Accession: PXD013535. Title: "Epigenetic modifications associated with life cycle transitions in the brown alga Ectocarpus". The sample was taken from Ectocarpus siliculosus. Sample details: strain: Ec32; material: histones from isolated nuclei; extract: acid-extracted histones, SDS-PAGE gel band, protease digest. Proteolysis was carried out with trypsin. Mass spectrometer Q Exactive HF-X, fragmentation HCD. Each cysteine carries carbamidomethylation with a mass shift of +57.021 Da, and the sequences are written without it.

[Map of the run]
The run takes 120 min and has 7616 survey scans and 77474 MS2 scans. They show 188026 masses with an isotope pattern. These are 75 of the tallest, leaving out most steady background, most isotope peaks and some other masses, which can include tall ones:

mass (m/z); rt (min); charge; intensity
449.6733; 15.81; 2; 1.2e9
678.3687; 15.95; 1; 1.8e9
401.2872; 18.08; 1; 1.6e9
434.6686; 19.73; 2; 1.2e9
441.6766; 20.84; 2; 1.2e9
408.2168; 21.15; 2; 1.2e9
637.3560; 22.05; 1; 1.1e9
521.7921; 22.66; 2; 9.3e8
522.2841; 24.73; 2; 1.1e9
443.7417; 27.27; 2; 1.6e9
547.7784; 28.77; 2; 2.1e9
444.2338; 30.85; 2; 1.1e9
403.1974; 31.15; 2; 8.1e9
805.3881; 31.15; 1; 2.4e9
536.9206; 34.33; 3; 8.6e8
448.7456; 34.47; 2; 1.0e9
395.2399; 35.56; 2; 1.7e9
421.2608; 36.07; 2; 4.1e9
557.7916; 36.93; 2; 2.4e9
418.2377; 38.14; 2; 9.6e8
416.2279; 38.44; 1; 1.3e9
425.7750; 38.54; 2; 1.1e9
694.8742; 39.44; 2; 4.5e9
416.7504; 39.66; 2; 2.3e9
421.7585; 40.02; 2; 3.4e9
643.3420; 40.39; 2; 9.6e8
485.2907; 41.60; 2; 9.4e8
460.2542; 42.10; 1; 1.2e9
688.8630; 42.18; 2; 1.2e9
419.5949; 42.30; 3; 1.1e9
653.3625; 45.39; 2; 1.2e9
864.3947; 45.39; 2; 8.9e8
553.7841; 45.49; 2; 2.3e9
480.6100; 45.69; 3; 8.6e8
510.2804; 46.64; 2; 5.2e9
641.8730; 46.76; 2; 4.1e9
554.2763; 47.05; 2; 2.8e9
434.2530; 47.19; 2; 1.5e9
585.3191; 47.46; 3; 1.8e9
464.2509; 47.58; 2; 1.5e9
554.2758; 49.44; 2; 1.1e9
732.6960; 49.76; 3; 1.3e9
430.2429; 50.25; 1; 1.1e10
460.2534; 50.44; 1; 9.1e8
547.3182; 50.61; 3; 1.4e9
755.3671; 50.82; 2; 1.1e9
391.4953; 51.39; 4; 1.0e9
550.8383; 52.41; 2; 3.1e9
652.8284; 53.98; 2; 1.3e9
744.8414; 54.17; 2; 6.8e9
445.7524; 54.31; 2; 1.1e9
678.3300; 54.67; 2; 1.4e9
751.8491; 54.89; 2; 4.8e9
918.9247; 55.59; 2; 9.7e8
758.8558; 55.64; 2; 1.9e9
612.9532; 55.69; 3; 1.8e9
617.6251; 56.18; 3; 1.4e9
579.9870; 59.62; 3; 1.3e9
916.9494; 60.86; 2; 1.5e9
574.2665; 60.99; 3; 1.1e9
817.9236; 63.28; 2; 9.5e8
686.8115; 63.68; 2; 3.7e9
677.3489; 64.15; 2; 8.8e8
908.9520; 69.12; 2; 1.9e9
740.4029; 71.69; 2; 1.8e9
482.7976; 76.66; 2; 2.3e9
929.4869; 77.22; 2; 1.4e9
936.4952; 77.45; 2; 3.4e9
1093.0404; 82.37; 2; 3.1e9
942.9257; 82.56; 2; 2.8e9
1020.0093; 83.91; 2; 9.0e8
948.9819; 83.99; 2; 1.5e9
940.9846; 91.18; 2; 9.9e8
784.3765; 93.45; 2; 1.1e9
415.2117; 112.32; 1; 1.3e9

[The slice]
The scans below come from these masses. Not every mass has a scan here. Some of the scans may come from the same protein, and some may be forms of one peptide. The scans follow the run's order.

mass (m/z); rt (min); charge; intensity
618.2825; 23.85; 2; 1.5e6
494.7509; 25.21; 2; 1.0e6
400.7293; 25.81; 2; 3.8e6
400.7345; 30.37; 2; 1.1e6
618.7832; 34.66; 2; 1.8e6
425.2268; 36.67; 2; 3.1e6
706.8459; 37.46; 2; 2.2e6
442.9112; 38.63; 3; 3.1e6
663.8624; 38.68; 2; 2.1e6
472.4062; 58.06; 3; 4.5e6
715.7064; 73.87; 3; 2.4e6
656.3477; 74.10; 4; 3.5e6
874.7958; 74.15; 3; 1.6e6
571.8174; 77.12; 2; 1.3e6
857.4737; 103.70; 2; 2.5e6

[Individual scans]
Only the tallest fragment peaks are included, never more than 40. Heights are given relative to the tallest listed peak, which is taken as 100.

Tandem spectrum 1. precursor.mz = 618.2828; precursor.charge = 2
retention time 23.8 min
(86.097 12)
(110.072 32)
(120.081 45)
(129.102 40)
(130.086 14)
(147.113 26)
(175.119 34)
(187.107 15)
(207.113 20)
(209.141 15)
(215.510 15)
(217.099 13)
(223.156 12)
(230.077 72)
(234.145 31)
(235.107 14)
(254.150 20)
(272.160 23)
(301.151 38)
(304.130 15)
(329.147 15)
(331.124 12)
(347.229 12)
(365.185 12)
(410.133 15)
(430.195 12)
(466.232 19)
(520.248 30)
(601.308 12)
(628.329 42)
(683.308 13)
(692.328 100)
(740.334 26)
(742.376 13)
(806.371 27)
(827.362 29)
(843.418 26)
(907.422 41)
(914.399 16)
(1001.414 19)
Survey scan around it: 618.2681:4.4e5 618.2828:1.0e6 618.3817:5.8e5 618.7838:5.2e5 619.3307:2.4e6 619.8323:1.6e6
Assigned peaks: 147.113 y1 +K, 365.185 y3 +AM(+15.99), 466.232 y4 +T, 692.328 y6 +PE, 806.371 y7 +N, 907.422 y8 +T, 230.077 b3 +GGD, 329.147 b4 +V, 430.195 b5 +T, 129.102 y1-H2O, 130.086 y1-NH3, 628.329 y6-CH4SO, 742.376 y7-CH4SO, 843.418 y8-CH4SO, 301.151 a4
Proposed peptide: GGDVTNPETAM(+15.99)K (prob. 99%)
Protein: Uncharacterized protein (Esi_0035_0038, D7FYT1)
Probably mixed in: FSSSSGYGGGSSR (2+, m/z 618.27): 175.119 y1, 235.107 b2, 520.248 y6, 683.308 y7, 740.334 y8, 827.362 y9, 914.399 y10

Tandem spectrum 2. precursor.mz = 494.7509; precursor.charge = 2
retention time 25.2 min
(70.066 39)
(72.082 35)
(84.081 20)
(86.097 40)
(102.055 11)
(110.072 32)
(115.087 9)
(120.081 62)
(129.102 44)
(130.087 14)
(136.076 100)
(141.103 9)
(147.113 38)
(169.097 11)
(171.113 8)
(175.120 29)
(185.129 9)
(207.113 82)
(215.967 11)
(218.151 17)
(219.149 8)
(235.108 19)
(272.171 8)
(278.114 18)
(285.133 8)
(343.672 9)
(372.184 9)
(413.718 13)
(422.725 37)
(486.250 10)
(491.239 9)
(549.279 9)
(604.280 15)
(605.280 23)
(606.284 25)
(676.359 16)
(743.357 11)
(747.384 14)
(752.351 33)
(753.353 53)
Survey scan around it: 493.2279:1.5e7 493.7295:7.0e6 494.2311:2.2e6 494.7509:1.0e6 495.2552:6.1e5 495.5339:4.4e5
Assigned peaks: 147.113 y1 +K, 676.359 y6, 747.384 y7 +A, 422.725 y8++ +P, 129.102 y1-H2O, 130.087 y1-NH3, 413.718 y8-H2O++, 70.066 immonium P, 84.081 immonium K-NH3, 86.097 immonium L/I, 102.055 immonium E
Proposed peptide: SGPATDEAIK (prob. 90%)
Protein: Uncharacterized protein (Esi_0035_0038, D7FYT1)

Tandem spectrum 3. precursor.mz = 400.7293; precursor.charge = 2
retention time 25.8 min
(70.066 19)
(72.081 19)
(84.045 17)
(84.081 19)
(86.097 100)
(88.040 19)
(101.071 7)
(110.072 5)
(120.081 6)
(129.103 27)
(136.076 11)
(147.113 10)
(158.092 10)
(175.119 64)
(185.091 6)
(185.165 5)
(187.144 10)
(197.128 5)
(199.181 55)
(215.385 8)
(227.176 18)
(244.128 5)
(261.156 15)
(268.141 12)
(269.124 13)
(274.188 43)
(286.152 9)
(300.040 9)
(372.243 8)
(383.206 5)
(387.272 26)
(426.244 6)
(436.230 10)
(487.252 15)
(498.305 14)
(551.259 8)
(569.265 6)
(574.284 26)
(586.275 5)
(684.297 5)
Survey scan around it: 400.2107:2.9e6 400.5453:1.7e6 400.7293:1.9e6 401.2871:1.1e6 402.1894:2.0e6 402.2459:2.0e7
Assigned peaks: 147.113 y1 +K, 261.156 y2 +N, 487.252 y4 +PE, 244.128 y4++, 574.284 y5 +S, 227.176 b2 +LL, 129.103 y1-H2O, 199.181 a2, 70.066 immonium P, 84.045 immonium E-H2O, 84.081 immonium K-NH3, 86.097 immonium L/I
Proposed peptide: LLSPENK (prob. 95%)
Protein: Catalytic/ hydrolase/ phosphoglycolate phosphatase/ phosphoric monoester hydrolase (Esi_0130_0079, D7FJB9)
Probably mixed in: ERPADDQLVR (3+, m/z 400.21): 175.119 y1, 274.188 y2, 286.152 b2, 383.206 b3, 387.272 y3, 569.265 b5, 684.297 b6

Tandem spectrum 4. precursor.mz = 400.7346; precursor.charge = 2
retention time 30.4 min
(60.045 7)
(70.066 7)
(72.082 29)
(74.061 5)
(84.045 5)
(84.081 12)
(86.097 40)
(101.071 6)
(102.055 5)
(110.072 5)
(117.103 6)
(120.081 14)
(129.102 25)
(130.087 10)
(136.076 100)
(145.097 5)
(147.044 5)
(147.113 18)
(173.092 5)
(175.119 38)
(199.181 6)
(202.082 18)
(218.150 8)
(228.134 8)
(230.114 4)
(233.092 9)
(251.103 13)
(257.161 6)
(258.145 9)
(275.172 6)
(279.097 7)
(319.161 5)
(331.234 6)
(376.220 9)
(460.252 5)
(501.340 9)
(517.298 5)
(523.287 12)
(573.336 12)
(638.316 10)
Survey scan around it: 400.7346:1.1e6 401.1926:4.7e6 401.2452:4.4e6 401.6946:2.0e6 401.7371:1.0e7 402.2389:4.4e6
Assigned peaks: 175.119 y1 +R, 460.252 y4 +VAD, 573.336 y5 +L, 228.134 b2 +VQ, 72.082 immonium V, 84.045 immonium Q-NH3, 86.097 immonium L/I, 101.071 immonium Q
Proposed peptide: VQLVADR (prob. 35%); another sequence or form (prob. 65%)
Protein: magnesium chelatase (CHLH1, D7FW04), if the peptide is right

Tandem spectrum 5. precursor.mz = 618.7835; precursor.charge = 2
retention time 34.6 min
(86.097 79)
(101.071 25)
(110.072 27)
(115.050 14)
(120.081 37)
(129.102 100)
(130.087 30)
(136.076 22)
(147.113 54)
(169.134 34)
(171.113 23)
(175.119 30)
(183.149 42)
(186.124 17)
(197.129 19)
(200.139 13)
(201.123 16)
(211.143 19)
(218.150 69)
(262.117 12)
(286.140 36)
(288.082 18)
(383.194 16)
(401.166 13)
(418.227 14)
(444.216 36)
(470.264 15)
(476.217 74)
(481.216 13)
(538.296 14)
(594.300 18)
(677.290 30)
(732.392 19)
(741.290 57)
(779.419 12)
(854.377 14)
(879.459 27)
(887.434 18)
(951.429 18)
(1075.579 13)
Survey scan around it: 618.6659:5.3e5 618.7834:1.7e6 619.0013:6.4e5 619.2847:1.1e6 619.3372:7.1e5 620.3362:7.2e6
Assigned peaks: 147.113 y1 +K, 741.290 y6, 854.377 y7 +I, 951.429 y8 +P, 476.217 y8++, 171.113 b2 +LG, 286.140 b3 +D, 383.194 b4 +P, 129.102 y1-H2O, 130.087 y1-NH3, 677.290 y6-CH4SO, 887.434 y8-CH4SO, 444.216 y8-CH4SO++, 86.097 immonium L/I, 101.071 immonium Q
Proposed peptide: LGDPIGQM(+15.99)M(+15.99)DK (prob. 99%)
Protein: Catalytic/ hydrolase/ phosphoglycolate phosphatase/ phosphoric monoester hydrolase (Esi_0130_0079, D7FJB9)
Probably mixed in: GGQTHLGKPVFNTVAEAK (3+, m/z 618.67): 115.050 b2, 218.150 y2, 418.227 y4, 481.216 b5, 594.300 b6, 732.392 y7, 779.419 b8, 879.459 y8, 1075.579 y10

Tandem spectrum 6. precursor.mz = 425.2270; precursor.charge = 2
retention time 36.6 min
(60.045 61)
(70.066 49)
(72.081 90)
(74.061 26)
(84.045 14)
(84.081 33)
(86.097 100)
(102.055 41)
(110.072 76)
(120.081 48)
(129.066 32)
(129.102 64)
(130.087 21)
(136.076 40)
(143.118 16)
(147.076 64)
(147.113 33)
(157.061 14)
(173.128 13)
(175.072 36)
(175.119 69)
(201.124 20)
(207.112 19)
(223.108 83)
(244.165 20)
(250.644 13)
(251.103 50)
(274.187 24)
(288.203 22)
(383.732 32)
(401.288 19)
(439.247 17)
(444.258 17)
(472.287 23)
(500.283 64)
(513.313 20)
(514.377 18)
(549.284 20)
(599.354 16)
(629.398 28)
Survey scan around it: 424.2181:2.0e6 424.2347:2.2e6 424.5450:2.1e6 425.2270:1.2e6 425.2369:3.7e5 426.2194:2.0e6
Assigned peaks: 175.119 y1 +R, 274.187 y2 +V, 500.283 y4 +PE, 250.644 y4++, 599.354 y5 +V, 251.103 b2 +SY, 60.045 a1, 223.108 a2, 70.066 immonium P, 72.081 immonium V, 84.045 immonium E-H2O, 102.055 immonium E, 136.076 immonium Y
Proposed peptide: SYVPEVR (prob. 90%)
Protein: magnesium chelatase (CHLH1, D7FW04)

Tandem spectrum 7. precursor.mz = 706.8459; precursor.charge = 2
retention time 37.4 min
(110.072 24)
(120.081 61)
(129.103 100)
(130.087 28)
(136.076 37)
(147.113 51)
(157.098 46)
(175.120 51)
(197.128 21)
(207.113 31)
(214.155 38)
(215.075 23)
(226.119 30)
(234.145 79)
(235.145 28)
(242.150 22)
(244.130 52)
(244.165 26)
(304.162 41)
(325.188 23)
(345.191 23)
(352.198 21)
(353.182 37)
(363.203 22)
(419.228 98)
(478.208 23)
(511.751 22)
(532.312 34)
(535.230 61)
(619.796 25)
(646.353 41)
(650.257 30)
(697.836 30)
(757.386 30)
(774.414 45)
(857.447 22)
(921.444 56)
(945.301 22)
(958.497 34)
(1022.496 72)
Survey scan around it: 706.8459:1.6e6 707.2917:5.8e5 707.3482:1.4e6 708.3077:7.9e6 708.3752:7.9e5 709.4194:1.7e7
Assigned peaks: 147.113 y1 +K, 234.145 y2 +S, 419.228 y4 +GQ, 532.312 y5 +L, 646.353 y6 +N, 774.414 y7 +Q, 921.444 y8 +M(+15.99), 1022.496 y9 +T, 511.751 y9++, 157.098 b2 +VG, 244.130 b3 +S, 130.087 y1-NH3, 757.386 y7-NH3, 857.447 y8-CH4SO, 958.497 y9-CH4SO, 619.796 y11-H2O++, 226.119 b3-H2O, 129.103 a2, 697.836 p-H2O++, 120.081 immonium F
Proposed peptide: VGSFTM(+15.99)QNLGQSK (prob. 99%)
Protein: magnesium chelatase (CHLH1, D7FW04)

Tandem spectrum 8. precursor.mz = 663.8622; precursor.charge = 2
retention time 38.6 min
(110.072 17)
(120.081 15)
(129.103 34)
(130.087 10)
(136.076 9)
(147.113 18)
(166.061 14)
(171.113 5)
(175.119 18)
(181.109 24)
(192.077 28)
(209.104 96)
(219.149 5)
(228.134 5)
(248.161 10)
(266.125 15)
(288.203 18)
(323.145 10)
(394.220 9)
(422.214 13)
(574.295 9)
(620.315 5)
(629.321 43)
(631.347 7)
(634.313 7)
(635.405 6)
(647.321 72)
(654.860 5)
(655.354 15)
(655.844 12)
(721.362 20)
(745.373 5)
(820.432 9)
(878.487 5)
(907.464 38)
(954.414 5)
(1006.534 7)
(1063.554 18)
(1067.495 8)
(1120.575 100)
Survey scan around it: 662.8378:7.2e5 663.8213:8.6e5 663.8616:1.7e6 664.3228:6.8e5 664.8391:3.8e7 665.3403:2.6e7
Assigned peaks: 147.113 y1 +K, 248.161 y2 +T, 878.487 b7, 129.103 y1-H2O, 130.087 y1-NH3, 745.373 y7-H2O, 654.860 p-H2O++, 655.354 p-NH3++, 120.081 immonium F
Proposed peptide: RIFFVTNNSTK (prob. 90%)
Protein: Catalytic/ hydrolase/ phosphoglycolate phosphatase/ phosphoric monoester hydrolase (Esi_0130_0079, D7FJB9)
Probably mixed in: AHGGVSVFGGVGER (2+, m/z 664.84): 175.119 y1, 209.104 b2, 266.125 b3, 323.145 b4, 422.214 b5, 574.295 y6, 721.362 y7, 820.432 y8, 907.464 y9, 1006.534 y10, 1063.554 y11, 1120.575 y12

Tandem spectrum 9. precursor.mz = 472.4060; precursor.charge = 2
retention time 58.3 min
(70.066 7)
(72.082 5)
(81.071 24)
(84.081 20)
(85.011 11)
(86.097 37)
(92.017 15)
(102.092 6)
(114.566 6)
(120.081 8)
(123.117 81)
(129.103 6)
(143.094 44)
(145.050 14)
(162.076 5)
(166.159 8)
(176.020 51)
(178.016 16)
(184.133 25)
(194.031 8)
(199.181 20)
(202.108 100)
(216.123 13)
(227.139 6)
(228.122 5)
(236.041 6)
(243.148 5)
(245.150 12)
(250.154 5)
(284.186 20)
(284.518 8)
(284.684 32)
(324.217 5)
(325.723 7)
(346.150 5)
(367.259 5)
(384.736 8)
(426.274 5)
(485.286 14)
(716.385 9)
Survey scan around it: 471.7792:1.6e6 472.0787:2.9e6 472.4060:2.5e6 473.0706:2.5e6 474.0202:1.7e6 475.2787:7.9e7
Assigned peaks: -
Proposed peptide: none found

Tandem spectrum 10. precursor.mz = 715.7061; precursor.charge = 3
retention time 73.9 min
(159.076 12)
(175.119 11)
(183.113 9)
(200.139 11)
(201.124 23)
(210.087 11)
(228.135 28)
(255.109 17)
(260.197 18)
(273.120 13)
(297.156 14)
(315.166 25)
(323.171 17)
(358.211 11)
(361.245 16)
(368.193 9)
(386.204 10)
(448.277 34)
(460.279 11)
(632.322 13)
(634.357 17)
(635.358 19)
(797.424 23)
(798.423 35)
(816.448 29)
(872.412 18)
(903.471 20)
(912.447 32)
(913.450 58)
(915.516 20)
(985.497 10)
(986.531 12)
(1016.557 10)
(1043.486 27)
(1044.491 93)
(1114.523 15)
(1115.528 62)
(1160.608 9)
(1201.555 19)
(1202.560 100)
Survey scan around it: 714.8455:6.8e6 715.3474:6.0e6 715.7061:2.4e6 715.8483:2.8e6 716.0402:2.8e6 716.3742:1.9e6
Assigned peaks: 260.197 y2 +IK, 460.279 y4 +AE, 816.448 y7 +NEI, 915.516 y8 +V, 1160.608 y11 +SSA, 872.412 b8, 985.497 b9 +L, 201.124 a2
Proposed peptide: LDVGRDESLSSAVNEIAEIK (prob. 90%)
Protein: Brix domain-containing protein (Esi_0388_0008, D8LM67)
Probably mixed in: GGISAMDYWSTLK (2+, m/z 714.85): 228.135 b3, 315.166 b4, 361.245 y3, 386.204 b5, 448.277 y4, 634.357 y5, 797.424 y6, 912.447 y7, 1043.486 y8, 1114.523 y9, 1201.555 y10

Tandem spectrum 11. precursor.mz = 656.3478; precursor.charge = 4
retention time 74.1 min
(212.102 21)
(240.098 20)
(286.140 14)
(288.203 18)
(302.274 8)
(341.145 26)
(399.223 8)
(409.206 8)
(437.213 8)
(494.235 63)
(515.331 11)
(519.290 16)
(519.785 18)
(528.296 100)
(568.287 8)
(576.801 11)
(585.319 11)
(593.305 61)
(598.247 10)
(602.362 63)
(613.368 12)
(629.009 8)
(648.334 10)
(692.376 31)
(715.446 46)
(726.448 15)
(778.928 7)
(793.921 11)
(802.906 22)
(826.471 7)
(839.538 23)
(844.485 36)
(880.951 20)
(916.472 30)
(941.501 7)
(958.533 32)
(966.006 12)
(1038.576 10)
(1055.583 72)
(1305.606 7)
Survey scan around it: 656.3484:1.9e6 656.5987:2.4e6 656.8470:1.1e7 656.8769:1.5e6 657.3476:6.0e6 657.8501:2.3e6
Assigned peaks: 437.213 y3 +FDR, 494.235 y4 +G, 593.305 y5 +V, 692.376 y6 +V, 286.140 b3 +GVE, 399.223 b4 +L, 802.906 b15++, 880.951 b17++ +VG, 916.472 b18++ +A, 966.006 b19++ +V
Proposed peptide: GVELKPGFALPHDENVGAVVVGFDR (prob. 90%)
Protein: Catalytic/ hydrolase/ phosphoglycolate phosphatase/ phosphoric monoester hydrolase (Esi_0130_0079, D7FJB9)

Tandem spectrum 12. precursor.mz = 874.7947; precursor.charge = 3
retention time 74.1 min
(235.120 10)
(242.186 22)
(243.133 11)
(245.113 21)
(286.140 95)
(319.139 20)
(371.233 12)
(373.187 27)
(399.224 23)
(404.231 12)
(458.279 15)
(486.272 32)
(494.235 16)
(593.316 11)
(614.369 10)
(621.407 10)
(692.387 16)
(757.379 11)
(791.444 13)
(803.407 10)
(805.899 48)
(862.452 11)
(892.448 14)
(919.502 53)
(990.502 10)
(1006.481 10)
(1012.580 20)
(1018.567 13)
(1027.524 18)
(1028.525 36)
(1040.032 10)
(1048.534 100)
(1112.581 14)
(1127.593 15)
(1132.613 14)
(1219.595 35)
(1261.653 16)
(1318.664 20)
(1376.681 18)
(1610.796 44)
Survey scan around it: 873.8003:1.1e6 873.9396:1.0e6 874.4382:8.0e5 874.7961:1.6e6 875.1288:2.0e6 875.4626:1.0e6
Same neutral mass as scan 11, at another charge and at about the same time. Recurring here: scan 11's b3, b4 and y4.
Assigned peaks: 494.235 y4, 791.444 y7 +VVV, 919.502 y9 +GA, 1018.567 y10 +V, 1132.613 y11 +N, 1261.653 y12 +E, 1376.681 y13 +D, 757.379 y14++ +H, 1610.796 y15 +P, 805.899 y15++, 862.452 y16++ +L, 1048.534 y20++, 1112.581 y21++ +K, 286.140 b3 +GVE, 399.224 b4 +L, 1012.580 b10, 235.120 internal PH, 242.186 internal LK, 243.133 internal EL, 373.187 internal PGFA, 486.272 internal PGFAL
Proposed peptide: GVELKPGFALPHDENVGAVVVGFDR (prob. 99%)
Protein: Catalytic/ hydrolase/ phosphoglycolate phosphatase/ phosphoric monoester hydrolase (Esi_0130_0079, D7FJB9)
Probably mixed in: FGNIVGGVNPFEGTDVK (2+, m/z 875.45): 319.139 b3, 892.448 y8, 1006.481 y9, 1219.595 y12, 1318.664 y13

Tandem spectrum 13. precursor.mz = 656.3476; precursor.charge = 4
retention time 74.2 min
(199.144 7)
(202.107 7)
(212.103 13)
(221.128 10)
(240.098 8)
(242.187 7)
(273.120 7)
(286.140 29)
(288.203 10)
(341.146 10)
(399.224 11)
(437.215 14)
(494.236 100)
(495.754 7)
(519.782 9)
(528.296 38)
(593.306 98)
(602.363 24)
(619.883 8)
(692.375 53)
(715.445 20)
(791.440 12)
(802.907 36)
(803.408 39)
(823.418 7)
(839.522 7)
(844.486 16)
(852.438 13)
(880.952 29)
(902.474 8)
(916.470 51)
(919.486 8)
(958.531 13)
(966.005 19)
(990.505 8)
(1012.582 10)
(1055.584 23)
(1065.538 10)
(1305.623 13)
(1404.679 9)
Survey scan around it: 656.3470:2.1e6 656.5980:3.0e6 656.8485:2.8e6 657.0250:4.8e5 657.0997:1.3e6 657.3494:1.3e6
The same precursor as scan 11 and at about the same time. Shared peaks include that scan's b15++, b17++, b18++, b19++, y3, y4, y5 and y6.
Assigned peaks: 437.215 y3 +FDR, 494.236 y4 +G, 593.306 y5 +V, 692.375 y6 +V, 791.440 y7 +V, 286.140 b3 +GVE, 399.224 b4 +L, 1012.582 b10, 802.907 b15++, 852.438 b16++ +V, 880.952 b17++ +G, 916.470 b18++ +A, 966.005 b19++ +V, 273.120 y2-NH3, 902.474 y9-NH3, 199.144 internal VV, 242.187 internal LK, 803.408 b15++ iso1
Proposed peptide: GVELKPGFALPHDENVGAVVVGFDR (prob. 90%)
Protein: Catalytic/ hydrolase/ phosphoglycolate phosphatase/ phosphoric monoester hydrolase (Esi_0130_0079, D7FJB9)

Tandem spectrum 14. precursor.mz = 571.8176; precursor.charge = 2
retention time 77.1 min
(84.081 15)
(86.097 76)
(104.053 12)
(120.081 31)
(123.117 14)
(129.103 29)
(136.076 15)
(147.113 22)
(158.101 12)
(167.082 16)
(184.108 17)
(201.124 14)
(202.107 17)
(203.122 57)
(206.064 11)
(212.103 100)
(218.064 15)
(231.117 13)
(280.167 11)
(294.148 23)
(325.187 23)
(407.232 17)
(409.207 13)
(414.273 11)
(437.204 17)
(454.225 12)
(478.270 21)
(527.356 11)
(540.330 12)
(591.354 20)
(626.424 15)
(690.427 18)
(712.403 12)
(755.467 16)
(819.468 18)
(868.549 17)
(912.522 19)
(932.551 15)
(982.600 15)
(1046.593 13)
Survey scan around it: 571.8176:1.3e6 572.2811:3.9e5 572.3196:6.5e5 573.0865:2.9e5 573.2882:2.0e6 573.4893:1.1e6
Assigned peaks: 147.113 y1 +K, 712.403 y6, 912.522 y8 +TV, 231.117 b2 +MV, 129.103 y1-H2O, 203.122 a2, 84.081 immonium K-NH3, 104.053 immonium M, 120.081 immonium F
Proposed peptide: MVTVVTAFFK (prob. 90%)
Protein: Uncharacterized protein (Esi_0035_0038, D7FYT1)

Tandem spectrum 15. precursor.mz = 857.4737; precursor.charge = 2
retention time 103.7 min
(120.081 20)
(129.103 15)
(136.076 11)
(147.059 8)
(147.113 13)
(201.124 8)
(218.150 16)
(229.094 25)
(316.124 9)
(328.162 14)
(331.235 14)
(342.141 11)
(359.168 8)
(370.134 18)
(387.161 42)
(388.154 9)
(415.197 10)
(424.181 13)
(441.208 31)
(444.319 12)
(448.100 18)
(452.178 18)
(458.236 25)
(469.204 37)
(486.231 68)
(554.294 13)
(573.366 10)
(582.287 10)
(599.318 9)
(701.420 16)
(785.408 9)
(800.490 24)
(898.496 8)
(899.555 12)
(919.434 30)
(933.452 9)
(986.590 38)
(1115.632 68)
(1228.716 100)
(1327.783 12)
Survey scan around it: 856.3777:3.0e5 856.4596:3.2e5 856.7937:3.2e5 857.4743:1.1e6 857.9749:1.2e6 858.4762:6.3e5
Assigned peaks: 147.113 y1 +K, 218.150 y2 +A, 331.235 y3 +L, 444.319 y4 +L, 573.366 y5 +E, 701.420 y6 +Q, 800.490 y7 +V, 899.555 y8 +V, 986.590 y9 +S, 1115.632 y10 +E, 1228.716 y11 +I, 1327.783 y12 +V, 387.161 b4, 486.231 b5 +V, 599.318 b6 +I, 129.103 y1-H2O, 201.124 y2-NH3, 370.134 b4-NH3, 469.204 b5-NH3, 582.287 b6-NH3, 359.168 a4, 458.236 a5, 229.094 internal NN, 316.124 internal SNN, 328.162 internal NNV, 415.197 internal SNNV
Proposed peptide: ASNNVIESVVQELLAK (prob. 99%)
Protein: Uncharacterized protein (Esi_0035_0038, D7FYT1)

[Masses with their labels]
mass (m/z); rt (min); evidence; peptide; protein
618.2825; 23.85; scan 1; GGDVTNPETAM(+15.99)K; Uncharacterized protein (D7FYT1)
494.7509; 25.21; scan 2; SGPATDEAIK; Uncharacterized protein (D7FYT1)
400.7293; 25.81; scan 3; LLSPENK; Catalytic/ hydrolase/ phosphoglycolate phosphatase/ phosphoric monoester hydrolase (D7FJB9)
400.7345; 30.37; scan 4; VQLVADR (only a guess); CHLH1, if the peptide is right
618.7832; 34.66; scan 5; LGDPIGQM(+15.99)M(+15.99)DK; Catalytic/ hydrolase/ phosphoglycolate phosphatase/ phosphoric monoester hydrolase (D7FJB9)
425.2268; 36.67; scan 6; SYVPEVR; CHLH1
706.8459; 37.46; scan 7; VGSFTM(+15.99)QNLGQSK; CHLH1
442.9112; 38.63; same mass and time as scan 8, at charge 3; RIFFVTNNSTK; Catalytic/ hydrolase/ phosphoglycolate phosphatase/ phosphoric monoester hydrolase (D7FJB9)
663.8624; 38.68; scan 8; RIFFVTNNSTK; Catalytic/ hydrolase/ phosphoglycolate phosphatase/ phosphoric monoester hydrolase (D7FJB9)
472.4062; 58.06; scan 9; not assigned; -
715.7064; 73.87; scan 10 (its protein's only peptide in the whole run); LDVGRDESLSSAVNEIAEIK; Brix domain-containing protein (D8LM67) (rests on one peptide)
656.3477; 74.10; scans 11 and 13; GVELKPGFALPHDENVGAVVVGFDR; Catalytic/ hydrolase/ phosphoglycolate phosphatase/ phosphoric monoester hydrolase (D7FJB9)
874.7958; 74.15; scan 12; GVELKPGFALPHDENVGAVVVGFDR; Catalytic/ hydrolase/ phosphoglycolate phosphatase/ phosphoric monoester hydrolase (D7FJB9)
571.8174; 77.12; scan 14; MVTVVTAFFK; Uncharacterized protein (D7FYT1)
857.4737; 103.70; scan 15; ASNNVIESVVQELLAK; Uncharacterized protein (D7FYT1)

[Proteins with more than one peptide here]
- Scans 1, 2, 14 and 15: 4 peptides of Uncharacterized protein (Esi_0035_0038, D7FYT1). These scans cover residues 131-168 and 177-186 of its 230 residues.
- Scans 3, 5, 8, 11, 12 and 13: 4 peptides of Catalytic/ hydrolase/ phosphoglycolate phosphatase/ phosphoric monoester hydrolase (Esi_0130_0079, D7FJB9). These scans cover residues 69-79, 114-124, 197-221 and 337-343 of its 361 residues.
- Scans 6 and 7: 2 peptides of magnesium chelatase (CHLH1, D7FW04). These scans cover residues 221-233 and 305-311 of its 1427 residues. Scan 4 may belong here too.